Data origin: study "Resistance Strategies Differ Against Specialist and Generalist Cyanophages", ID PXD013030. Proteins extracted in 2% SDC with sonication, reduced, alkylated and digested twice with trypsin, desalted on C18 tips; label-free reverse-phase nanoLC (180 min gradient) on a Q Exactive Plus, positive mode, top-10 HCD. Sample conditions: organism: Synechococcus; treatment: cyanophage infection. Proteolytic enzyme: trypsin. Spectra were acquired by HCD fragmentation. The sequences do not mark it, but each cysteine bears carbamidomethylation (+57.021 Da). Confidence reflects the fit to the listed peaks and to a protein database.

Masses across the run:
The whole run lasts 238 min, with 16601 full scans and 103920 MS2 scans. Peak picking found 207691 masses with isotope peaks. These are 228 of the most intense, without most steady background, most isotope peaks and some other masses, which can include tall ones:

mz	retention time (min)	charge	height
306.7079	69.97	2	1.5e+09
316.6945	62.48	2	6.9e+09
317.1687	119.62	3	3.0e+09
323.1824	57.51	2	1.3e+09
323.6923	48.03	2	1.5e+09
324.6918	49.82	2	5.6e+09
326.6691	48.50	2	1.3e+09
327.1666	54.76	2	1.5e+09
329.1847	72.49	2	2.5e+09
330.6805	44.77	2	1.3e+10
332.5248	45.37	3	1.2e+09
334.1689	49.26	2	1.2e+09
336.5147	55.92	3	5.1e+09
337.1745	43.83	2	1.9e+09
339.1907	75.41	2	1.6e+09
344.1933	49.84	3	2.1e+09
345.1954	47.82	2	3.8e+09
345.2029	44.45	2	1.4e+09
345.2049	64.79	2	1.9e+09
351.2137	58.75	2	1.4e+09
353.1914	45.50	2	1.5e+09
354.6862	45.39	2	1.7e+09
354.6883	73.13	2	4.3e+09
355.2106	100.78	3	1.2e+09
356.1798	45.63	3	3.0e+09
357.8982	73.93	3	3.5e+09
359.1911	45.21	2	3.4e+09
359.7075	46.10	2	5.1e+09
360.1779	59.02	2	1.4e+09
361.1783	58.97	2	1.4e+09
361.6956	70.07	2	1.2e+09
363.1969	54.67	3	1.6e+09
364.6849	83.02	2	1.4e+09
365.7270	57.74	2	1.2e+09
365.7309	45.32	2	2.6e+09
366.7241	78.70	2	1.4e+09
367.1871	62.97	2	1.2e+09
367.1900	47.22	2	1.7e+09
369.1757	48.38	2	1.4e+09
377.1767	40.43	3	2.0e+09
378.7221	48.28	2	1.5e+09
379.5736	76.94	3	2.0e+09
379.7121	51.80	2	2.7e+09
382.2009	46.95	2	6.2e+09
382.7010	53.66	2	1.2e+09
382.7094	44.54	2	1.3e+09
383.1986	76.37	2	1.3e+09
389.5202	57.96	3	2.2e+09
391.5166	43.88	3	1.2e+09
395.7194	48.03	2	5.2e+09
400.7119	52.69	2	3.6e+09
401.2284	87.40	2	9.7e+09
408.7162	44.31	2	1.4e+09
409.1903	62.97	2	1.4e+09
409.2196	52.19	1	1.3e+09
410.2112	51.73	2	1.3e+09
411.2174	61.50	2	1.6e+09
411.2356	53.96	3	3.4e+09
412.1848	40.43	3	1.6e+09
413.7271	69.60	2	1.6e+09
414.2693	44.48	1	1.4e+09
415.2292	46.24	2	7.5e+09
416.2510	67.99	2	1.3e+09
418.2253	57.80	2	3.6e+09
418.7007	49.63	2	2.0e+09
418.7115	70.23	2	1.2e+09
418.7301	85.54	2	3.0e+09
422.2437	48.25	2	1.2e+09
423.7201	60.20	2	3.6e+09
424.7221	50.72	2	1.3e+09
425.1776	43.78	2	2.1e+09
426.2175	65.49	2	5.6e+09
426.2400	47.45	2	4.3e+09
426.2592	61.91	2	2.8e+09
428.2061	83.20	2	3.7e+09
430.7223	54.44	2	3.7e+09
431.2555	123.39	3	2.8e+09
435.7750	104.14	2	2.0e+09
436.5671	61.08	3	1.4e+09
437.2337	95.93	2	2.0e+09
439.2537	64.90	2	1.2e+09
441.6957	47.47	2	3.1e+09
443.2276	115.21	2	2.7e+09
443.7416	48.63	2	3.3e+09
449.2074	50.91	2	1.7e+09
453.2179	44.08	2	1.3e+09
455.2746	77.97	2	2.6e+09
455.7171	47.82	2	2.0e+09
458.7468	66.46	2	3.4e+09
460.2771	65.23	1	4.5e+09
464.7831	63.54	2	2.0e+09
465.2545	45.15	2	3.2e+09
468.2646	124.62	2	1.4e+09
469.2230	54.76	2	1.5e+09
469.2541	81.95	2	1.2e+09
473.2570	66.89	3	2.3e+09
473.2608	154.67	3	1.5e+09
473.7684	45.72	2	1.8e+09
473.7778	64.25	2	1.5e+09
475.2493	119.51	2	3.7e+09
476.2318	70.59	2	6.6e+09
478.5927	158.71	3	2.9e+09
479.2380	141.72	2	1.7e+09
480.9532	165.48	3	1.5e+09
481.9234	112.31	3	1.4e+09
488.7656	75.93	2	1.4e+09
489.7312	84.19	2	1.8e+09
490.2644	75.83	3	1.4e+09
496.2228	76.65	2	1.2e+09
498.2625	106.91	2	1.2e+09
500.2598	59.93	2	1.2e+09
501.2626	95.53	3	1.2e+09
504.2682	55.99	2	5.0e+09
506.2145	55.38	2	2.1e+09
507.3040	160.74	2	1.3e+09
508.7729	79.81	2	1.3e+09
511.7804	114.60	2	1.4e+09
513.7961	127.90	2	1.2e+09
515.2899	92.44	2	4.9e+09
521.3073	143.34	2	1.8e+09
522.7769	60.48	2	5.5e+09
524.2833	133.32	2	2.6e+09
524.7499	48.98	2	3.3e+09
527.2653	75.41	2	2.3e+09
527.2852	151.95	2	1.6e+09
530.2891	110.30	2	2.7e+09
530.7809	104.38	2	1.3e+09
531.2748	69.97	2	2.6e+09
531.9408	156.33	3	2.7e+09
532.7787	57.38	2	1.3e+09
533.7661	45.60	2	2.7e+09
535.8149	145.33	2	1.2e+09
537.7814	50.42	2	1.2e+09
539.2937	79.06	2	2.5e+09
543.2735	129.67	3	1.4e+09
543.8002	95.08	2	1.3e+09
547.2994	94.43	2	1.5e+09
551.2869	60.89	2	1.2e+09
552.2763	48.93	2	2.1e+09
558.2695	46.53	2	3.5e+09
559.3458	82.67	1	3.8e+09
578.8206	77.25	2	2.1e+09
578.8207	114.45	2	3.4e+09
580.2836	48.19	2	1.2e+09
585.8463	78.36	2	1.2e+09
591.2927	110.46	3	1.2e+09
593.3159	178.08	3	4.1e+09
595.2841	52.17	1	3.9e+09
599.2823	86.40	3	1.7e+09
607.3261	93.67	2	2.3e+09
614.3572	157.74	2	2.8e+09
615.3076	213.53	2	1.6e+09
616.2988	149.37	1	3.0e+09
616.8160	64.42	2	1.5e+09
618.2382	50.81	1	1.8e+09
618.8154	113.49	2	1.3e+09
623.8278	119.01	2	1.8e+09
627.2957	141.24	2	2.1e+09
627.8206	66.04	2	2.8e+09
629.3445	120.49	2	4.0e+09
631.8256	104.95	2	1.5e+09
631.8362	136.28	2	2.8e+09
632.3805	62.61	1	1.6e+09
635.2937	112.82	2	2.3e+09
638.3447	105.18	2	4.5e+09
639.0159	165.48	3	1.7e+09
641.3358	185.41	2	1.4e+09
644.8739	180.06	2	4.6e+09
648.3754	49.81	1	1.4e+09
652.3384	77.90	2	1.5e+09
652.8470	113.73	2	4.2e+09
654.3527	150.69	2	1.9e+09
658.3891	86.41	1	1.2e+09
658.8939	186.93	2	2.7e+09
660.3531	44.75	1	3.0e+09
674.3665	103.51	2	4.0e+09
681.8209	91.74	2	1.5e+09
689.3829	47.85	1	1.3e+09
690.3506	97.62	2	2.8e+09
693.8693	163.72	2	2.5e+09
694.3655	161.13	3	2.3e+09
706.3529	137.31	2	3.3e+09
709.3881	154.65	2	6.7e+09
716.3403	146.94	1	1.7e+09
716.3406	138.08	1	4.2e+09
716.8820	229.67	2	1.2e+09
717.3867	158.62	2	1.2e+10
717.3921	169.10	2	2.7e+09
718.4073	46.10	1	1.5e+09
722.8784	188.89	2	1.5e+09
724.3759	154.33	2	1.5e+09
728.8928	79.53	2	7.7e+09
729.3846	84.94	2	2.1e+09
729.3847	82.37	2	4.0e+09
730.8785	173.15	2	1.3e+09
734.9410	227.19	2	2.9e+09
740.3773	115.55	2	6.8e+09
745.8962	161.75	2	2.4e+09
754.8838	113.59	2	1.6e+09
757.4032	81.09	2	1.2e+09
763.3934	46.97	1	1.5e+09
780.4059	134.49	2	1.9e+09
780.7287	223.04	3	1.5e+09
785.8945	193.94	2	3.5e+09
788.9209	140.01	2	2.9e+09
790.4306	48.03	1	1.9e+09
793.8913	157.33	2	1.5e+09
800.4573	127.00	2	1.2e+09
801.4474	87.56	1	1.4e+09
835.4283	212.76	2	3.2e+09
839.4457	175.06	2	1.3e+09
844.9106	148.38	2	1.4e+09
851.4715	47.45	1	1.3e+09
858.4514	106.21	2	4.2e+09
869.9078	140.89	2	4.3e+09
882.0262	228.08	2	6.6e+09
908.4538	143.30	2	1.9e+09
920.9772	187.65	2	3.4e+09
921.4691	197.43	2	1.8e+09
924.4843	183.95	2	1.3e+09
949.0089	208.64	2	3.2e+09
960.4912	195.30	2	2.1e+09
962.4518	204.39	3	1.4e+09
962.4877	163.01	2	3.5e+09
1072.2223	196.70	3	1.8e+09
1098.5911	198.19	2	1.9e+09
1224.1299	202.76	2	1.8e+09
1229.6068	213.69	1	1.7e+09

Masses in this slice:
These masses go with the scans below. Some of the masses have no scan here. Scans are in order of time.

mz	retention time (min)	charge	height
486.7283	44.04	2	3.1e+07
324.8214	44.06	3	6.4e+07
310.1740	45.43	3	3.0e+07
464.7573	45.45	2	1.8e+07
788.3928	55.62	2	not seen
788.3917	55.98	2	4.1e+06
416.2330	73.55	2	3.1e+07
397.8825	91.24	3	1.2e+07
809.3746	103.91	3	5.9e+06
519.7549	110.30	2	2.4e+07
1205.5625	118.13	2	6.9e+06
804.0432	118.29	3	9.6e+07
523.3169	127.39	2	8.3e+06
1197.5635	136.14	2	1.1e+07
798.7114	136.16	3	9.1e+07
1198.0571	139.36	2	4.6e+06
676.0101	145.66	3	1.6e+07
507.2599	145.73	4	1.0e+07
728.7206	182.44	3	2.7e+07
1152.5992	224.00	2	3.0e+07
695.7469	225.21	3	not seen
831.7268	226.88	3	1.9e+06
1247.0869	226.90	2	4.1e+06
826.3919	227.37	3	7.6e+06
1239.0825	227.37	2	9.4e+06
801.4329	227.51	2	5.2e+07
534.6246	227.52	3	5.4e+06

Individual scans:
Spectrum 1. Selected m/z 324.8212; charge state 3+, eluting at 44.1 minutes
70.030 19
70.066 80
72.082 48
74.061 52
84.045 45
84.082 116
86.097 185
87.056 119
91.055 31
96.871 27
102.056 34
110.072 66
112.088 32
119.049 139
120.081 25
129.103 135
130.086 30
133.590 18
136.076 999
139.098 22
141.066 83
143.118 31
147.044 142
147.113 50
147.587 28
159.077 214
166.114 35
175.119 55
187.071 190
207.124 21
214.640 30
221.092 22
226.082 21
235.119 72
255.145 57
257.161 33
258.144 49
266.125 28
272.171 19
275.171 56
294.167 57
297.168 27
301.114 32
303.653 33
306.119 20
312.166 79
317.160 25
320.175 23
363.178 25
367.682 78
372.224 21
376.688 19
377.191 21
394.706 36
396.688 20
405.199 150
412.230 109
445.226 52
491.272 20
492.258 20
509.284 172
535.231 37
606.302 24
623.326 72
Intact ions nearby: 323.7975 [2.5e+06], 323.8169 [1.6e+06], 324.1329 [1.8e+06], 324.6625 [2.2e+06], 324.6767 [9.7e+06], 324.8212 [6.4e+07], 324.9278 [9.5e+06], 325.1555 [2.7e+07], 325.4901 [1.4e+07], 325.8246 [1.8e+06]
Leading candidate: YGENPHQK, probability 90%
Peak annotations: 147.113 -> y1, 74.061 -> y1^2+, 275.171 -> y2, 412.230 -> y3, 509.284 -> y4, 255.145 -> y4^2+, 623.326 -> y5, 312.166 -> y5^2+, 376.688 -> y6^2+, 405.199 -> y7^2+, 221.092 -> b2, 129.103 -> y1-H2O, 130.086 -> y1-NH3, 257.161 -> y2-H2O, 258.144 -> y2-NH3, 491.272 -> y4-H2O, 492.258 -> y4-NH3, 606.302 -> y5-NH3, 303.653 -> y5-NH3^2+, 367.682 -> y6-H2O^2+, 396.688 -> y7-NH3^2+, 159.077 -> GE-CO internal, 187.071 -> GE internal, 207.124 -> PH-CO internal, 235.119 -> PH internal, 266.125 -> HQ internal, 301.114 -> GEN internal, 363.178 -> PHQ internal, 70.066 -> imm. P, 84.045 -> imm. E-H2O, 84.082 -> imm. K-NH3, 87.056 -> imm. N, 102.056 -> imm. E, 110.072 -> imm. H, 136.076 -> imm. Y

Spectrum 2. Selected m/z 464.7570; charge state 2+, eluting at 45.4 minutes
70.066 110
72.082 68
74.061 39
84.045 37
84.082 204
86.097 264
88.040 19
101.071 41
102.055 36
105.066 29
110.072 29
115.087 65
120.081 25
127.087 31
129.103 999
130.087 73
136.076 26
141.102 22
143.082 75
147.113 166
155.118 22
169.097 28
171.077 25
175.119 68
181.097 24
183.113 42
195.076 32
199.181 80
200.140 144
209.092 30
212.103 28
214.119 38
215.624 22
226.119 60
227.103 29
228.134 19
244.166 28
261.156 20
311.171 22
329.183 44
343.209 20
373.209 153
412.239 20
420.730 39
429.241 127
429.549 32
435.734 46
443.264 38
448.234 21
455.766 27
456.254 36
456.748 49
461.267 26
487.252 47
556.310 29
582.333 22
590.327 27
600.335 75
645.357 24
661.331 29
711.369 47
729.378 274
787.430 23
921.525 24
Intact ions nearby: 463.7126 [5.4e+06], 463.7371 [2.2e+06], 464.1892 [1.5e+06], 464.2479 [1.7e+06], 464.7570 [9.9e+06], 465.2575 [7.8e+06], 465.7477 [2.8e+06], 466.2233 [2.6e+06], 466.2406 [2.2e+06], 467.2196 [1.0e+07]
Leading candidate: AKELNPEK, probability 90%
Peak annotations: 147.113 -> y1, 373.209 -> y3, 487.252 -> y4, 600.335 -> y5, 729.378 -> y6, 429.241 -> y7^2+, 200.140 -> b2, 329.183 -> b3, 556.310 -> b5, 129.103 -> y1-H2O, 130.087 -> y1-NH3, 711.369 -> y6-H2O, 420.730 -> y7-NH3^2+, 183.113 -> b2-NH3, 311.171 -> b3-H2O, 70.066 -> imm. P, 84.045 -> imm. E-H2O, 84.082 -> imm. K-NH3, 86.097 -> imm. L/I, 102.055 -> imm. E
Further peaks fit a co-eluting peptide: AAAATTPQAK (2+), giving 143.082 -> b2, 214.119 -> b3, 443.264 -> y4, 645.357 -> y6, 787.430 -> y8

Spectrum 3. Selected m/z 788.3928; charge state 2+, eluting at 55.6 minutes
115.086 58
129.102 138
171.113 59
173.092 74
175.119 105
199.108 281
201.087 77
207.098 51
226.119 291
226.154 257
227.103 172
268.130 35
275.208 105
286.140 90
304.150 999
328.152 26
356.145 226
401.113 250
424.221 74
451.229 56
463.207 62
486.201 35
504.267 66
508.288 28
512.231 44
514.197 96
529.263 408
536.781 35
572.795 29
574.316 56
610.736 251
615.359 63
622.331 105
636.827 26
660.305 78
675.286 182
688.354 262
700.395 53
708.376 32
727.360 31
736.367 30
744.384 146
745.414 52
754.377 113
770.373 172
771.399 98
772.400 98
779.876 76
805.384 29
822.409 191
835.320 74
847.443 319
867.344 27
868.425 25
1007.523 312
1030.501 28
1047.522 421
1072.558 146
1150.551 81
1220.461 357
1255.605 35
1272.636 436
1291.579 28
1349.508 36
Leading candidate: AEPKPNANPQPQPTS, probability 99%
Peak annotations: 207.098 -> y2, 304.150 -> y3, 529.263 -> y5, 754.377 -> y7, 868.425 -> y8, 1150.551 -> y11, 688.354 -> y13^2+, 201.087 -> b2, 708.376 -> b7, 822.409 -> b8, 1047.522 -> b10, 572.795 -> b11^2+, 1272.636 -> b12, 636.827 -> b12^2+, 286.140 -> y3-H2O, 512.231 -> y5-NH3, 736.367 -> y7-H2O, 805.384 -> b8-NH3, 451.229 -> b9-H2O^2+, 1030.501 -> b10-NH3, 1255.605 -> b12-NH3, 727.360 -> b14-NH3^2+, 173.092 -> a2, 779.876 -> precursor-NH3^2+, 171.113 -> PT-CO internal, 199.108 -> PT internal, 226.119 -> PQ internal, 226.154 -> PK internal, 227.103 -> EP internal, 424.221 -> PQPT internal, 508.288 -> PKPNA internal, 622.331 -> PKPNAN internal

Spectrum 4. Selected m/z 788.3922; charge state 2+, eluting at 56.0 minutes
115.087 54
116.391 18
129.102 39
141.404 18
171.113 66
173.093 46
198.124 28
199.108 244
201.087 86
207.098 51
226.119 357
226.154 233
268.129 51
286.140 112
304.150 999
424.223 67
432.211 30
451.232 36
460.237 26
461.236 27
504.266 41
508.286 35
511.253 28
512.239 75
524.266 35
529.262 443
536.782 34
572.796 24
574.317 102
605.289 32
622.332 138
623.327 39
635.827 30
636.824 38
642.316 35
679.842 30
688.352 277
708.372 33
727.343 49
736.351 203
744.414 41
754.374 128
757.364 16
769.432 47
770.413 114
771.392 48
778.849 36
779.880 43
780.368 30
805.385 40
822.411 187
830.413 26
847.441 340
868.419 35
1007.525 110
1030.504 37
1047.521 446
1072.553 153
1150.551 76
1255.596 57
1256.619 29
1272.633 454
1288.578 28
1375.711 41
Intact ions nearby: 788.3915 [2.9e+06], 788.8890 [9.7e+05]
The same precursor as scan 3 and at about the same time. Shared peaks include that scan's b12^2+, y2, y3, y5, y7, y8, y11 and y13^2+.
Leading candidate: AEPKPNANPQPQPTS, probability 99%
Peak annotations: 207.098 -> y2, 304.150 -> y3, 432.211 -> y4, 529.262 -> y5, 754.374 -> y7, 868.419 -> y8, 1150.551 -> y11, 1375.711 -> y13, 688.352 -> y13^2+, 201.087 -> b2, 708.372 -> b7, 822.411 -> b8, 460.237 -> b9^2+, 1047.521 -> b10, 524.266 -> b10^2+, 572.796 -> b11^2+, 1272.633 -> b12, 636.824 -> b12^2+, 286.140 -> y3-H2O, 511.253 -> y5-H2O, 512.239 -> y5-NH3, 679.842 -> y13-NH3^2+, 805.385 -> b8-NH3, 451.232 -> b9-H2O^2+, 1030.504 -> b10-NH3, 1255.596 -> b12-NH3, 173.093 -> a2, 779.880 -> precursor-NH3^2+, 171.113 -> PT-CO internal, 198.124 -> PQ-CO internal, 199.108 -> PT internal, 226.119 -> PQ internal, 226.154 -> PK internal, 424.223 -> PQPT internal, 508.286 -> PKPNA internal, 622.332 -> PKPNAN internal

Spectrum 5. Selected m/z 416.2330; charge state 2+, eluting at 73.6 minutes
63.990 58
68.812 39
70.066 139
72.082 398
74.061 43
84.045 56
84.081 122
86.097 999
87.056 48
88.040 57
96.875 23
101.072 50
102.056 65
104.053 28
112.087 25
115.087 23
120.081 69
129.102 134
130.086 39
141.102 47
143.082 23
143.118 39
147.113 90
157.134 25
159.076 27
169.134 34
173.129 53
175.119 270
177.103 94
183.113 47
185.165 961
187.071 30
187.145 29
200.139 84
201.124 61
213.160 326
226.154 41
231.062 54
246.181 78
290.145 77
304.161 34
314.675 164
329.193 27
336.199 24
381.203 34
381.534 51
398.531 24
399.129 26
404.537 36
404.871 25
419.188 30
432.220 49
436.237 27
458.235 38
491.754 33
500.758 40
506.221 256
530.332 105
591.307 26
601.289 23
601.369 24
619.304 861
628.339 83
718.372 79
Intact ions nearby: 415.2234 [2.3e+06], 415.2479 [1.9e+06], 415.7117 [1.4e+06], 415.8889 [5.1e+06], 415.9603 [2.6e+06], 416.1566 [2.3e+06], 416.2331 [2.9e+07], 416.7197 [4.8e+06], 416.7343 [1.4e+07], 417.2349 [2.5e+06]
Leading candidate: LVLSEDR, probability 99%
Peak annotations: 175.119 -> y1, 290.145 -> y2, 419.188 -> y3, 506.221 -> y4, 619.304 -> y5, 718.372 -> y6, 213.160 -> b2, 601.289 -> y5-H2O, 185.165 -> a2, 173.129 -> LS-CO internal, 183.113 -> LS-H2O internal, 201.124 -> LS internal, 72.082 -> imm. V, 84.045 -> imm. E-H2O, 86.097 -> imm. L/I, 88.040 -> imm. D, 102.056 -> imm. E, 112.087 -> imm. R-NH3

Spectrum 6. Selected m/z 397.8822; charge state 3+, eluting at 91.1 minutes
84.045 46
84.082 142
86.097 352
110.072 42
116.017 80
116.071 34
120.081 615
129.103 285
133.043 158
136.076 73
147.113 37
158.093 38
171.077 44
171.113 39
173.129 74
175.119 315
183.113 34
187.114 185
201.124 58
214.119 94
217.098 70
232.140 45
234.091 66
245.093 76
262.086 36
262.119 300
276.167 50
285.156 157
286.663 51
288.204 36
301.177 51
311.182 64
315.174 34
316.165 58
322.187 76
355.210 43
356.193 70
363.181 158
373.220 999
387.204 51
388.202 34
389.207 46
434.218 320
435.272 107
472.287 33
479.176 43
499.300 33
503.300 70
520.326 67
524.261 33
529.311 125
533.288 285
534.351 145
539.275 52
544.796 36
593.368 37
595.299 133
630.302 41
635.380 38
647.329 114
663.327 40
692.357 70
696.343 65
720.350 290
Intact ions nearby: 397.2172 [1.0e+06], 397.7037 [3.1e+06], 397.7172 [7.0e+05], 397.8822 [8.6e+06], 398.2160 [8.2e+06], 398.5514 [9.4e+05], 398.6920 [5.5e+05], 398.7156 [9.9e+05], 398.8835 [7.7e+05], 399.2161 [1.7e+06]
Leading candidate: KIGGFCGVPTR, probability 99%
Peak annotations: 175.119 -> y1, 276.167 -> y2, 373.220 -> y3, 187.114 -> y3^2+, 472.287 -> y4, 529.311 -> y5, 503.300 -> b5, 663.327 -> b6, 720.350 -> b7, 158.093 -> y1-NH3, 355.210 -> y3-H2O, 356.193 -> y3-NH3, 692.357 -> a7, 171.113 -> IG internal, 84.082 -> imm. K-NH3, 86.097 -> imm. L/I, 120.081 -> imm. F, 133.043 -> imm. C(cam)
Further peaks fit a co-eluting peptide: FNVAMGR (2+), giving 232.140 -> y2, 262.119 -> b2, 363.181 -> y3, 434.218 -> y4, 533.288 -> y5, 647.329 -> y6

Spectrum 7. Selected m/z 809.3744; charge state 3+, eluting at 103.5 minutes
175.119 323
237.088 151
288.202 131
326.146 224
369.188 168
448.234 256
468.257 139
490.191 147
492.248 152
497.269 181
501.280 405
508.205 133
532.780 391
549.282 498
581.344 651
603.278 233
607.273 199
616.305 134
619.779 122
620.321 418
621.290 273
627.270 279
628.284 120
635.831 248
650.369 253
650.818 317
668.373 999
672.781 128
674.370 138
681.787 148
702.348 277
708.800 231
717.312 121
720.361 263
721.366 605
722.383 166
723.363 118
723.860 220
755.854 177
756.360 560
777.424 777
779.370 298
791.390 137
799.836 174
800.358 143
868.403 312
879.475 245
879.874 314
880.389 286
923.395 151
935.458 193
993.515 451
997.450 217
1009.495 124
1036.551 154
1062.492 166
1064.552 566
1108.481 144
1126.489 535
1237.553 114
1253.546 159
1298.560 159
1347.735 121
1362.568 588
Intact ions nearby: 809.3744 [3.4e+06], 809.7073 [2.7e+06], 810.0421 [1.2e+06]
Leading candidate: RPDVISPGGNAYGEEM(+31.99)TATCLR, probability 85%; alternatively none of these, probability 15%
Peak annotations: 175.119 -> y1, 288.202 -> y2, 448.234 -> y3, 549.282 -> y4, 620.321 -> y5, 721.366 -> y6, 1362.568 -> y11, 681.787 -> y11^2+, 717.312 -> y12^2+, 879.874 -> y16^2+, 923.395 -> y17^2+, 369.188 -> b3, 468.257 -> b4, 581.344 -> b5, 668.373 -> b6, 879.475 -> b9, 993.515 -> b10, 1064.552 -> b11, 532.780 -> b11^2+, 1126.489 -> b21^2+, 672.781 -> y11-H2O^2+, 708.800 -> y12-NH3^2+, 650.369 -> b6-H2O, 1036.551 -> a11, 326.146 -> PGGN internal

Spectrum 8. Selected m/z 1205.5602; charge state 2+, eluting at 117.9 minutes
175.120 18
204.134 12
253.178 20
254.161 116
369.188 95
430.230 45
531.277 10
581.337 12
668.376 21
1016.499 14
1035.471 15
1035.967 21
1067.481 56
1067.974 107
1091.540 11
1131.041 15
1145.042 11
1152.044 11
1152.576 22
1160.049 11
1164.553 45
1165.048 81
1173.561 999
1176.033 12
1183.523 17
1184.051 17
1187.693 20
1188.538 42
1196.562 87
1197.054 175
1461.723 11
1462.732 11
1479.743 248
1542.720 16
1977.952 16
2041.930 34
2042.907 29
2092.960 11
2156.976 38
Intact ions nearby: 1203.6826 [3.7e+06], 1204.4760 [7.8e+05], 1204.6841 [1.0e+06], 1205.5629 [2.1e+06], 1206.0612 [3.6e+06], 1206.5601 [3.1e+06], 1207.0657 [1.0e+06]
Compared with scan 7, this peptide measures about 16.00 Da lighter. Shared peaks include that scan's b3, b5, b6 and y1.
Leading candidate: RPDVISPGGNAYGEEM(+15.99)TATCLR, probability 90%
Peak annotations: 175.120 -> y1, 1183.523 -> y10, 2041.930 -> y19, 2156.976 -> y20, 254.161 -> b2, 369.188 -> b3, 581.337 -> b5, 668.376 -> b6, 1542.720 -> b15, 531.277 -> y4-H2O, 2092.960 -> y20-CH4SO, 1173.561 -> precursor-CH4SO^2+, 1196.562 -> precursor-H2O^2+, 1197.054 -> precursor-NH3^2+

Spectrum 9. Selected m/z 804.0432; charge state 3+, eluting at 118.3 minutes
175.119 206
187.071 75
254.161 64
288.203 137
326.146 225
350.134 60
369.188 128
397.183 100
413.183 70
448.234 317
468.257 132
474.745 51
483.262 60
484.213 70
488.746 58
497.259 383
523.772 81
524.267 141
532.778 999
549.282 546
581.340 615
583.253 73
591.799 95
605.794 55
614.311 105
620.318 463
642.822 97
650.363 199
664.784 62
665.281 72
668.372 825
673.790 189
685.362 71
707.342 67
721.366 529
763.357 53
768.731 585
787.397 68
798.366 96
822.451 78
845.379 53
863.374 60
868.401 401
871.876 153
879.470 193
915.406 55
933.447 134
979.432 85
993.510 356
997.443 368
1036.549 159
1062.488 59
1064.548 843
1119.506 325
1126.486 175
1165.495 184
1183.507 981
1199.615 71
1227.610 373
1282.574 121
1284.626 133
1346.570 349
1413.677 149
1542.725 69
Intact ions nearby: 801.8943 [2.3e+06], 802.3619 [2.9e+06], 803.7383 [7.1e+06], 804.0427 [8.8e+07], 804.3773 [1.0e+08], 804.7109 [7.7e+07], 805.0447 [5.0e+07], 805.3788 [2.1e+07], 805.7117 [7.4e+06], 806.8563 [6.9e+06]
Same neutral mass as scan 8, at another charge and at about the same time. The peaks in common include that scan's b2, b3, b5, b6, b15, y1 and y10.
Leading candidate: RPDVISPGGNAYGEEM(+15.99)TATCLR, probability 99%
Peak annotations: 175.119 -> y1, 288.203 -> y2, 448.234 -> y3, 549.282 -> y4, 620.318 -> y5, 721.366 -> y6, 868.401 -> y7, 997.443 -> y8, 1126.486 -> y9, 1183.507 -> y10, 1346.570 -> y11, 673.790 -> y11^2+, 871.876 -> y16^2+, 254.161 -> b2, 369.188 -> b3, 468.257 -> b4, 581.340 -> b5, 668.372 -> b6, 822.451 -> b8, 879.470 -> b9, 993.510 -> b10, 497.259 -> b10^2+, 1064.548 -> b11, 532.778 -> b11^2+, 1227.610 -> b12, 614.311 -> b12^2+, 1284.626 -> b13, 642.822 -> b13^2+, 1413.677 -> b14, 707.342 -> b14^2+, 1542.725 -> b15, 845.379 -> b16^2+, 933.447 -> y8-CH4SO, 979.432 -> y8-H2O, 1062.488 -> y9-CH4SO, 1119.506 -> y10-CH4SO, 1165.495 -> y10-H2O, 583.253 -> y10-H2O^2+, 1282.574 -> y11-CH4SO, 664.784 -> y11-H2O^2+, 665.281 -> y11-NH3^2+, 650.363 -> b6-H2O, 488.746 -> b10-NH3^2+, 523.772 -> b11-H2O^2+, 524.267 -> b11-NH3^2+, 605.794 -> b12-NH3^2+, 1036.549 -> a11, 1199.615 -> a12, 798.366 -> precursor-NH3^3+, 187.071 -> GE internal, 326.146 -> PGGN internal, 350.134 -> YGE internal, 397.183 -> PGGNA internal

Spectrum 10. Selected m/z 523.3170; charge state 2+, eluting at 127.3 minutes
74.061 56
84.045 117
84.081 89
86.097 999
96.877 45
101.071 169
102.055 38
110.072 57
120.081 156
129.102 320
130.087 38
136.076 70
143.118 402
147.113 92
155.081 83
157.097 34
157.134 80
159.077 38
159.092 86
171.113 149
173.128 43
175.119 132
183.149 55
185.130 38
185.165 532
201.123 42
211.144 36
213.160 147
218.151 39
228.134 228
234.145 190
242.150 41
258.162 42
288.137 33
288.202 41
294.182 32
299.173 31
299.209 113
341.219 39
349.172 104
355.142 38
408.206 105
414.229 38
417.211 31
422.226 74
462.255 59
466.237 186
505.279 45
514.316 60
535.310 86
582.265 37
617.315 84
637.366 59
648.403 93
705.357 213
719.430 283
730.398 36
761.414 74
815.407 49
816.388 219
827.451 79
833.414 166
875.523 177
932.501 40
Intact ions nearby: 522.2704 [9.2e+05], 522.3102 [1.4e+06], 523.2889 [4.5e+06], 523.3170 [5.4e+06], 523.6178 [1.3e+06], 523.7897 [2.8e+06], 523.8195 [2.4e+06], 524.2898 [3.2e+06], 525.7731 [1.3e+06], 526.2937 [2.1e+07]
Leading candidate: GLGVAIISTSK, probability 99%
Peak annotations: 147.113 -> y1, 234.145 -> y2, 422.226 -> y4, 535.310 -> y5, 719.430 -> y7, 875.523 -> y9, 171.113 -> b2, 228.134 -> b3, 129.102 -> y1-H2O, 130.087 -> y1-NH3, 143.118 -> a2, 514.316 -> precursor-H2O^2+, 341.219 -> LGVA internal, 74.061 -> imm. T, 84.081 -> imm. K-NH3, 86.097 -> imm. L/I

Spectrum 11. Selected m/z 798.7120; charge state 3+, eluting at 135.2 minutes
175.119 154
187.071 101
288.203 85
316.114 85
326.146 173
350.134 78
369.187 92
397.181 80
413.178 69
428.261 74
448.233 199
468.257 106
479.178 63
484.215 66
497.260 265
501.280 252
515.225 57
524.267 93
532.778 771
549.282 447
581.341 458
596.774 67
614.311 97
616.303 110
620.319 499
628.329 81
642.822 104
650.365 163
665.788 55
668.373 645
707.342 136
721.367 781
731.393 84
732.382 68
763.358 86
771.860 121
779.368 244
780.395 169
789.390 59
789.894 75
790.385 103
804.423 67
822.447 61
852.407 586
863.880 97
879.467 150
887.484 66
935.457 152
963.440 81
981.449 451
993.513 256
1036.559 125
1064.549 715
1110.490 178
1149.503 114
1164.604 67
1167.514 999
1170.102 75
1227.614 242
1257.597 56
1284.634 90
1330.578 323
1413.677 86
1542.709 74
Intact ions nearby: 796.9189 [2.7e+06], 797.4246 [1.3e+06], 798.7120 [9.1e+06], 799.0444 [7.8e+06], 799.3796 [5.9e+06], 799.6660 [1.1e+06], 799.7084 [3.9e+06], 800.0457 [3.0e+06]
Compared with scan 8, this peptide measures about 15.99 Da lighter. Recurring here: scan 8's b3, b5, b6, b15 and y1. Moved by the same mass: scan 8's y10 to 1167.514.
Leading candidate: RPDVISPGGNAYGEEMTATCLR, probability 99%
Peak annotations: 175.119 -> y1, 288.203 -> y2, 448.233 -> y3, 549.282 -> y4, 620.319 -> y5, 721.367 -> y6, 852.407 -> y7, 981.449 -> y8, 1110.490 -> y9, 1167.514 -> y10, 1330.578 -> y11, 665.788 -> y11^2+, 863.880 -> y16^2+, 369.187 -> b3, 468.257 -> b4, 581.341 -> b5, 668.373 -> b6, 822.447 -> b8, 879.467 -> b9, 993.513 -> b10, 497.260 -> b10^2+, 1064.549 -> b11, 532.778 -> b11^2+, 1227.614 -> b12, 614.311 -> b12^2+, 1284.634 -> b13, 642.822 -> b13^2+, 1413.677 -> b14, 707.342 -> b14^2+, 1542.709 -> b15, 771.860 -> b15^2+, 963.440 -> y8-H2O, 1149.503 -> y10-H2O, 650.365 -> b6-H2O, 524.267 -> b11-NH3^2+, 1036.559 -> a11, 187.071 -> GE internal, 316.114 -> GEE internal, 326.146 -> PGGN internal, 350.134 -> YGE internal, 397.181 -> PGGNA internal, 479.178 -> YGEE internal

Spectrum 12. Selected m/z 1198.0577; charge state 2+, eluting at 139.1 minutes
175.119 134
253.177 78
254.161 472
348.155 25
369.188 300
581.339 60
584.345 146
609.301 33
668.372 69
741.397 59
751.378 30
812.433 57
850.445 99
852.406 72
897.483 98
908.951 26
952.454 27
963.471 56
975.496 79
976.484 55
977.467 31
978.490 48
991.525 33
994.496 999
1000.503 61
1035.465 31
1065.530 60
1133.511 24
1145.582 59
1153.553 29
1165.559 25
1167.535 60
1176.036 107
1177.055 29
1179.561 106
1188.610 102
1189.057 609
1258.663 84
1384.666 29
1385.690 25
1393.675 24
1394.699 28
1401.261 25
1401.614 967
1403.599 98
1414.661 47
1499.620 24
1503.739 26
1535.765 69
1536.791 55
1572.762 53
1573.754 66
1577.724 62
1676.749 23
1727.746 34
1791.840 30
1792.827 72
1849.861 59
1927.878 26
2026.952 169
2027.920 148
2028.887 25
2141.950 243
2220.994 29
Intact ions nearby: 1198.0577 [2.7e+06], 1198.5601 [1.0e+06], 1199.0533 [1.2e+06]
Against scan 11, the neutral mass is about 0.99 Da heavier. The peaks in common include that scan's b3, b5, b6, y1 and y7. Moved by the same mass: scan 11's b10 to 994.496, b11 to 1065.530, b14 to 1414.661.
Leading candidate: RPDVISPGGN(+0.98)AYGEEMTATCLR, probability 99%
Peak annotations: 175.119 -> y1, 852.406 -> y7, 1401.614 -> y12, 1727.746 -> y16, 2141.950 -> y20, 254.161 -> b2, 369.188 -> b3, 581.339 -> b5, 668.372 -> b6, 994.496 -> b10, 1065.530 -> b11, 1414.661 -> b14, 2220.994 -> b21, 1499.620 -> y13-NH3, 976.484 -> b10-H2O, 977.467 -> b10-NH3, 1189.057 -> precursor-H2O^2+

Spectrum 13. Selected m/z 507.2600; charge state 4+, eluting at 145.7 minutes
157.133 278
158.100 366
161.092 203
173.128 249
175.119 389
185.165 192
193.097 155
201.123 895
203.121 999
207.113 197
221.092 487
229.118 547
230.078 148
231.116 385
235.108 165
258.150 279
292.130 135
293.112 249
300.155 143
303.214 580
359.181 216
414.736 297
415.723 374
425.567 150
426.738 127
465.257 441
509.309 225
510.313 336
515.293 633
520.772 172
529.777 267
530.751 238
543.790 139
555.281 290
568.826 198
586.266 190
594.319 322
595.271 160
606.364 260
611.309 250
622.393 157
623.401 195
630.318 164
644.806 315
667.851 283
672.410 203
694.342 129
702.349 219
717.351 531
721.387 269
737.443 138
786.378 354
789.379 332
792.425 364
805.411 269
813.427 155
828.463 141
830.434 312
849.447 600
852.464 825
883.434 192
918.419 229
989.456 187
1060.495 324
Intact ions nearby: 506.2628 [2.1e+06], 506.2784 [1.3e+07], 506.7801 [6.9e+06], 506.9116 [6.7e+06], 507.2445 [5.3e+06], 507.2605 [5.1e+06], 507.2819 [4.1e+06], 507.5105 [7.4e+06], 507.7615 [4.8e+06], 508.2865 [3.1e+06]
Leading candidate: FKEISEAYEVLSDPDKR, probability 99%
Peak annotations: 175.119 -> y1, 303.214 -> y2, 515.293 -> y4, 258.150 -> y4^2+, 630.318 -> y5, 717.351 -> y6, 359.181 -> y6^2+, 830.434 -> y7, 415.723 -> y7^2+, 465.257 -> y8^2+, 529.777 -> y9^2+, 611.309 -> y10^2+, 805.411 -> b7, 520.772 -> y9-H2O^2+, 702.349 -> y12-H2O^2+

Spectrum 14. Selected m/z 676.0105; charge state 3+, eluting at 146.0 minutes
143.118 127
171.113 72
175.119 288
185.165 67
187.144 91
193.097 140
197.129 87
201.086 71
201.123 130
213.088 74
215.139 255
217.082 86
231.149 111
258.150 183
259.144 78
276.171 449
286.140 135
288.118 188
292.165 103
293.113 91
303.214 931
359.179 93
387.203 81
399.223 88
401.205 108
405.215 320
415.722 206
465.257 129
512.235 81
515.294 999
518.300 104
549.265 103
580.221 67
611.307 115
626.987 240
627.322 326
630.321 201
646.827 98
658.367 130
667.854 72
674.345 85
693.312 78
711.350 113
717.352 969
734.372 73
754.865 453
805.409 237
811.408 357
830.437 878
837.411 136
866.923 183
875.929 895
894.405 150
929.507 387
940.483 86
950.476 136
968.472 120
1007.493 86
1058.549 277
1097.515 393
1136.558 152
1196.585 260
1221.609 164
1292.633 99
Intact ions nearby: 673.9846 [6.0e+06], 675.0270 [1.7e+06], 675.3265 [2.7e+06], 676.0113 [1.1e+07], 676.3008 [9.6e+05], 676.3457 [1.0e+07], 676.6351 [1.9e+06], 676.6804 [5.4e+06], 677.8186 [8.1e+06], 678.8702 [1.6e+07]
The same neutral mass as scan 13, at another charge and at about the same time. The peaks in common include scan 13's y4^2+, y5, y6, y6^2+, y7, y7^2+, y8^2+ and y10^2+.
Leading candidate: FKEISEAYEVLSDPDKR, probability 99%
Peak annotations: 175.119 -> y1, 303.214 -> y2, 515.294 -> y4, 258.150 -> y4^2+, 630.321 -> y5, 717.352 -> y6, 359.179 -> y6^2+, 830.437 -> y7, 415.722 -> y7^2+, 929.507 -> y8, 465.257 -> y8^2+, 1058.549 -> y9, 1221.609 -> y10, 611.307 -> y10^2+, 646.827 -> y11^2+, 711.350 -> y12^2+, 754.865 -> y13^2+, 811.408 -> y14^2+, 875.929 -> y15^2+, 626.987 -> y16^3+, 276.171 -> b2, 405.215 -> b3, 518.300 -> b4, 734.372 -> b6, 805.409 -> b7, 968.472 -> b8, 1097.515 -> b9, 549.265 -> b9^2+, 1196.585 -> b10, 866.923 -> y15-H2O^2+, 259.144 -> b2-NH3, 387.203 -> b3-H2O, 940.483 -> a8, 201.086 -> EA internal, 201.123 -> IS internal, 213.088 -> DP internal, 217.082 -> SE internal, 288.118 -> SEA internal, 293.113 -> YE internal, 401.205 -> ISEA internal, 627.322 -> y16^3+ isotope

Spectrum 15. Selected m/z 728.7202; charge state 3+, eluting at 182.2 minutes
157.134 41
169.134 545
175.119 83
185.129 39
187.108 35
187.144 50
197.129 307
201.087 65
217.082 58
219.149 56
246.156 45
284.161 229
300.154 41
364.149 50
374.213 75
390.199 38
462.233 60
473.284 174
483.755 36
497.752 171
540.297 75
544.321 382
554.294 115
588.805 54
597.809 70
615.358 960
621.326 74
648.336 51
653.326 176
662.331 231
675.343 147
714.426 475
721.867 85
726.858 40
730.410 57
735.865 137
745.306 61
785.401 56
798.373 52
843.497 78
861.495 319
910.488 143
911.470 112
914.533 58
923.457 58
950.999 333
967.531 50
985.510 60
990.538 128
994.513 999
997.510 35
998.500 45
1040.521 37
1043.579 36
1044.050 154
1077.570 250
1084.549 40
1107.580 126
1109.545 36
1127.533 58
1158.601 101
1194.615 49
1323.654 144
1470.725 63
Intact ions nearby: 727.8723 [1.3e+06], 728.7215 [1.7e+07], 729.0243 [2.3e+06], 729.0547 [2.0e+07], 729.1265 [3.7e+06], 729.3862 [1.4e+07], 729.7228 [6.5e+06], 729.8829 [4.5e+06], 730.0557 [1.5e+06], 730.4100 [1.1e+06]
Leading candidate: PVSPEREQALSEFVAAVQAR, probability 99%
Peak annotations: 175.119 -> y1, 246.156 -> y2, 374.213 -> y3, 473.284 -> y4, 544.321 -> y5, 615.358 -> y6, 714.426 -> y7, 861.495 -> y8, 990.538 -> y9, 1077.570 -> y10, 950.999 -> y17^2+, 1044.050 -> y19^2+, 197.129 -> b2, 284.161 -> b3, 923.457 -> b8, 462.233 -> b8^2+, 497.752 -> b9^2+, 1107.580 -> b10, 554.294 -> b10^2+, 1194.615 -> b11, 597.809 -> b11^2+, 1323.654 -> b12, 662.331 -> b12^2+, 1470.725 -> b13, 735.865 -> b13^2+, 785.401 -> b14^2+, 985.510 -> y18-H2O^2+, 588.805 -> b11-H2O^2+, 653.326 -> b12-H2O^2+, 726.858 -> b13-H2O^2+, 169.134 -> a2, 157.134 -> AL-CO internal, 185.129 -> AL internal, 187.108 -> VS internal, 217.082 -> SE internal, 364.149 -> SEF internal

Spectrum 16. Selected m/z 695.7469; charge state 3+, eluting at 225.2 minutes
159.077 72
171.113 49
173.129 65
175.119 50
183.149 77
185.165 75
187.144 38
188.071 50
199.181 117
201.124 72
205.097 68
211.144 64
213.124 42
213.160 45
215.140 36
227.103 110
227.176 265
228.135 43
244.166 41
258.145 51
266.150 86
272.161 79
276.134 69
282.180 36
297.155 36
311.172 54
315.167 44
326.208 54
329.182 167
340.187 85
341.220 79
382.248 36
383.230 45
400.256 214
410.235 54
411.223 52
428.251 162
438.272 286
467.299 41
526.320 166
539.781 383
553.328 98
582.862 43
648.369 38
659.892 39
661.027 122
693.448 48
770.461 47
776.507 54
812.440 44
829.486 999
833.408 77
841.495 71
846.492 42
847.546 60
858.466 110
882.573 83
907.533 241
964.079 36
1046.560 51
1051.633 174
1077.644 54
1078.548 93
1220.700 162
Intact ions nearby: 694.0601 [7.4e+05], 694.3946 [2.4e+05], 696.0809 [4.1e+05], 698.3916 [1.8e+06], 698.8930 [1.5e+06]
Leading candidate: TGLGVPEILQAVVDRVPPPK, probability 90%
Peak annotations: 244.166 -> y2, 341.220 -> y3, 171.113 -> y3^2+, 438.272 -> y4, 693.448 -> y6, 907.533 -> y8, 1077.644 -> y10, 659.892 -> y12^2+, 829.486 -> y15^2+, 964.079 -> y18^2+, 159.077 -> b2, 272.161 -> b3, 329.182 -> b4, 428.251 -> b5, 311.172 -> b4-H2O, 410.235 -> b5-H2O, 400.256 -> a5, 228.135 -> GLG internal, 340.187 -> PEI internal

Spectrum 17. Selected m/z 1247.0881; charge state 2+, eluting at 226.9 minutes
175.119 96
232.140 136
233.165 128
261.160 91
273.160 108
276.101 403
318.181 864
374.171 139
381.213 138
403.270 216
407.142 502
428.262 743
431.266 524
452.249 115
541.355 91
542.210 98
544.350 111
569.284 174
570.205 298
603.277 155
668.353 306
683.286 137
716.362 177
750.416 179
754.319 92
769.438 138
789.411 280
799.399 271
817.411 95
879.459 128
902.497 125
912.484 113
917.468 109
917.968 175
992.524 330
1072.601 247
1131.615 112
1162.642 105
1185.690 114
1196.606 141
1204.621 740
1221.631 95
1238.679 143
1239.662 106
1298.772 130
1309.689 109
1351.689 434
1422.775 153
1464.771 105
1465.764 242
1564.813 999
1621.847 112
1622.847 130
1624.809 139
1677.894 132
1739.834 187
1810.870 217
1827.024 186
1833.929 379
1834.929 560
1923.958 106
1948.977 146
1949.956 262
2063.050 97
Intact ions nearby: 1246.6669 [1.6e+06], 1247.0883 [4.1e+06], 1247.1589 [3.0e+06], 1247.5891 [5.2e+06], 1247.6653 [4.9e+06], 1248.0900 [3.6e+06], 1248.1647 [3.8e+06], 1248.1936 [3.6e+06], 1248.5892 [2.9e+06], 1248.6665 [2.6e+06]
Leading candidate: M(+15.99)QMYLADCIFPDIEGQLAAYK, probability 85%; alternatively none of these, probability 15%
Peak annotations: 381.213 -> y3, 452.249 -> y4, 750.416 -> y7, 879.459 -> y8, 1204.621 -> y11, 1351.689 -> y12, 1464.771 -> y13, 1624.809 -> y14, 1739.834 -> y15, 1810.870 -> y16, 1923.958 -> y17, 276.101 -> b2, 407.142 -> b3, 570.205 -> b4, 683.286 -> b5, 754.319 -> b6, 542.210 -> a4

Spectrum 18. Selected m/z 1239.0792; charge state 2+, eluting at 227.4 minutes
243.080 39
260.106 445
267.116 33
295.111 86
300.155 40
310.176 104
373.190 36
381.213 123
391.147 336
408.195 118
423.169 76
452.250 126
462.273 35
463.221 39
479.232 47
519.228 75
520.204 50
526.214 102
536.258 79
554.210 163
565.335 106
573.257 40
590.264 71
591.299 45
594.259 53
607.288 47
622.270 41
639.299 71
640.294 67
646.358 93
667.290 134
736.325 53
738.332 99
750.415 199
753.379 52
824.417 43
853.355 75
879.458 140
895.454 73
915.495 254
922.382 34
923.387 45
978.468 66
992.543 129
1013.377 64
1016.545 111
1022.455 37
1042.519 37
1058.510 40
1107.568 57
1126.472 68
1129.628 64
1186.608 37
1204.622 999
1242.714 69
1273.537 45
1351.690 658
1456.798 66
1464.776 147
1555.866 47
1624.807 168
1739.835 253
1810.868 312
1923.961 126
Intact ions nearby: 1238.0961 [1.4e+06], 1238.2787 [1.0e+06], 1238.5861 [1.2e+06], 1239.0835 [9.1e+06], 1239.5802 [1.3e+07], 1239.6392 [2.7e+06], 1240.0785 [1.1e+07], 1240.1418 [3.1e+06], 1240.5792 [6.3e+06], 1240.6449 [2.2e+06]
Against scan 17, the neutral mass is about 16.02 Da lighter. Shared peaks include that scan's y8, y11, y12, y13, y14, y15, y16 and y17.
Leading candidate: MQMYLADCIFPDIEGQLAAYK, probability 99%
Peak annotations: 310.176 -> y2, 381.213 -> y3, 452.250 -> y4, 565.335 -> y5, 750.415 -> y7, 879.458 -> y8, 992.543 -> y9, 1107.568 -> y10, 1204.622 -> y11, 1351.690 -> y12, 1464.776 -> y13, 1624.807 -> y14, 1739.835 -> y15, 1810.868 -> y16, 1923.961 -> y17, 260.106 -> b2, 391.147 -> b3, 554.210 -> b4, 667.290 -> b5, 738.332 -> b6, 853.355 -> b7, 1126.472 -> b9, 1273.537 -> b10, 1186.608 -> y11-H2O, 243.080 -> b2-NH3, 526.214 -> a4, 639.299 -> a5, 267.116 -> MY-CO internal, 295.111 -> MY internal, 300.155 -> LAD internal, 408.195 -> MYL internal, 423.169 -> QMY internal, 463.221 -> YLAD internal, 479.232 -> MYLA internal, 536.258 -> QMYL internal, 640.294 -> PDIEGQ internal

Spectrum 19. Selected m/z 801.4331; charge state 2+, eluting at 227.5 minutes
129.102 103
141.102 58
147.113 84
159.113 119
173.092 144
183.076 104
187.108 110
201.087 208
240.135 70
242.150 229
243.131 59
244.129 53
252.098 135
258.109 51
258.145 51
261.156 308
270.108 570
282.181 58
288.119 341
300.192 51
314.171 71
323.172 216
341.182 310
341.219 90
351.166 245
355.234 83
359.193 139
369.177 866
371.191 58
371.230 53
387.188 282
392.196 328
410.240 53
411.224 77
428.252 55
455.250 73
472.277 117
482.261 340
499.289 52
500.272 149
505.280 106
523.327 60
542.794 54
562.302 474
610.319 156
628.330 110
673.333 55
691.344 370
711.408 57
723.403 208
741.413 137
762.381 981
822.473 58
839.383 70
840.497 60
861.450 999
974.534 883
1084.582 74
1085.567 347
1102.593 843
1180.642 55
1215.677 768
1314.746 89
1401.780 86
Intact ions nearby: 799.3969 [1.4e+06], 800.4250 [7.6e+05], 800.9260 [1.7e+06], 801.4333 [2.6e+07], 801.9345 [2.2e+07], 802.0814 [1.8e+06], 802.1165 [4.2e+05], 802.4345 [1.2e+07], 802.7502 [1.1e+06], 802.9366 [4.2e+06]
Leading candidate: EASVLQLVAEGLMNK, probability 99%
Peak annotations: 147.113 -> y1, 261.156 -> y2, 392.196 -> y3, 505.280 -> y4, 562.302 -> y5, 691.344 -> y6, 762.381 -> y7, 861.450 -> y8, 974.534 -> y9, 1102.593 -> y10, 1215.677 -> y11, 1314.746 -> y12, 1401.780 -> y13, 201.087 -> b2, 288.119 -> b3, 387.188 -> b4, 500.272 -> b5, 628.330 -> b6, 741.413 -> b7, 129.102 -> y1-H2O, 244.129 -> y2-NH3, 673.333 -> y6-H2O, 1084.582 -> y10-H2O, 1085.567 -> y10-NH3, 542.794 -> y10-H2O^2+, 183.076 -> b2-H2O, 270.108 -> b3-H2O, 369.177 -> b4-H2O, 482.261 -> b5-H2O, 610.319 -> b6-H2O, 723.403 -> b7-H2O, 822.473 -> b8-H2O, 173.092 -> a2, 359.193 -> a4, 472.277 -> a5, 159.113 -> SV-CO internal, 187.108 -> SV internal, 240.135 -> ASV-H2O internal, 242.150 -> LQ internal, 258.109 -> AEG internal, 258.145 -> ASV internal, 282.181 -> SVL-H2O internal, 300.192 -> SVL internal, 341.219 -> VLQ internal, 355.234 -> LQL internal, 371.191 -> AEGL internal, 371.230 -> ASVL internal, 428.252 -> SVLQ internal

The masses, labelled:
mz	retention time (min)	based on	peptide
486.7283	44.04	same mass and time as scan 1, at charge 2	YGENPHQK
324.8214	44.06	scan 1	YGENPHQK
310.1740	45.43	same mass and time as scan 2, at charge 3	AKELNPEK
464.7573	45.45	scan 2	AKELNPEK
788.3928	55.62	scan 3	AEPKPNANPQPQPTS
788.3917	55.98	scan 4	AEPKPNANPQPQPTS
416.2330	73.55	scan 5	LVLSEDR
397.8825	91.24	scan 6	KIGGFCGVPTR
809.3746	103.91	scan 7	RPDVISPGGNAYGEEM(+31.99)TATCLR
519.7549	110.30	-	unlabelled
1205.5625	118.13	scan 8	RPDVISPGGNAYGEEM(+15.99)TATCLR
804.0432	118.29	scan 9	RPDVISPGGNAYGEEM(+15.99)TATCLR
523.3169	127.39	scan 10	GLGVAIISTSK
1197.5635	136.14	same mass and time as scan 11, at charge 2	RPDVISPGGNAYGEEMTATCLR
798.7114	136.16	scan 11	RPDVISPGGNAYGEEMTATCLR
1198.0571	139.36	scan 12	RPDVISPGGN(+0.98)AYGEEMTATCLR
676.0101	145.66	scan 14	FKEISEAYEVLSDPDKR
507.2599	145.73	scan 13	FKEISEAYEVLSDPDKR
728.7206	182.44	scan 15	PVSPEREQALSEFVAAVQAR
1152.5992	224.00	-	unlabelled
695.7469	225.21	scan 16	TGLGVPEILQAVVDRVPPPK
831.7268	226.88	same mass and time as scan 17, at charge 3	M(+15.99)QMYLADCIFPDIEGQLAAYK
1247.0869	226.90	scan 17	M(+15.99)QMYLADCIFPDIEGQLAAYK
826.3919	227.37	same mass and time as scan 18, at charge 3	MQMYLADCIFPDIEGQLAAYK
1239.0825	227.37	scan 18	MQMYLADCIFPDIEGQLAAYK
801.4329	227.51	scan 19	EASVLQLVAEGLMNK
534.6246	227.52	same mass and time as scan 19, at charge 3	EASVLQLVAEGLMNK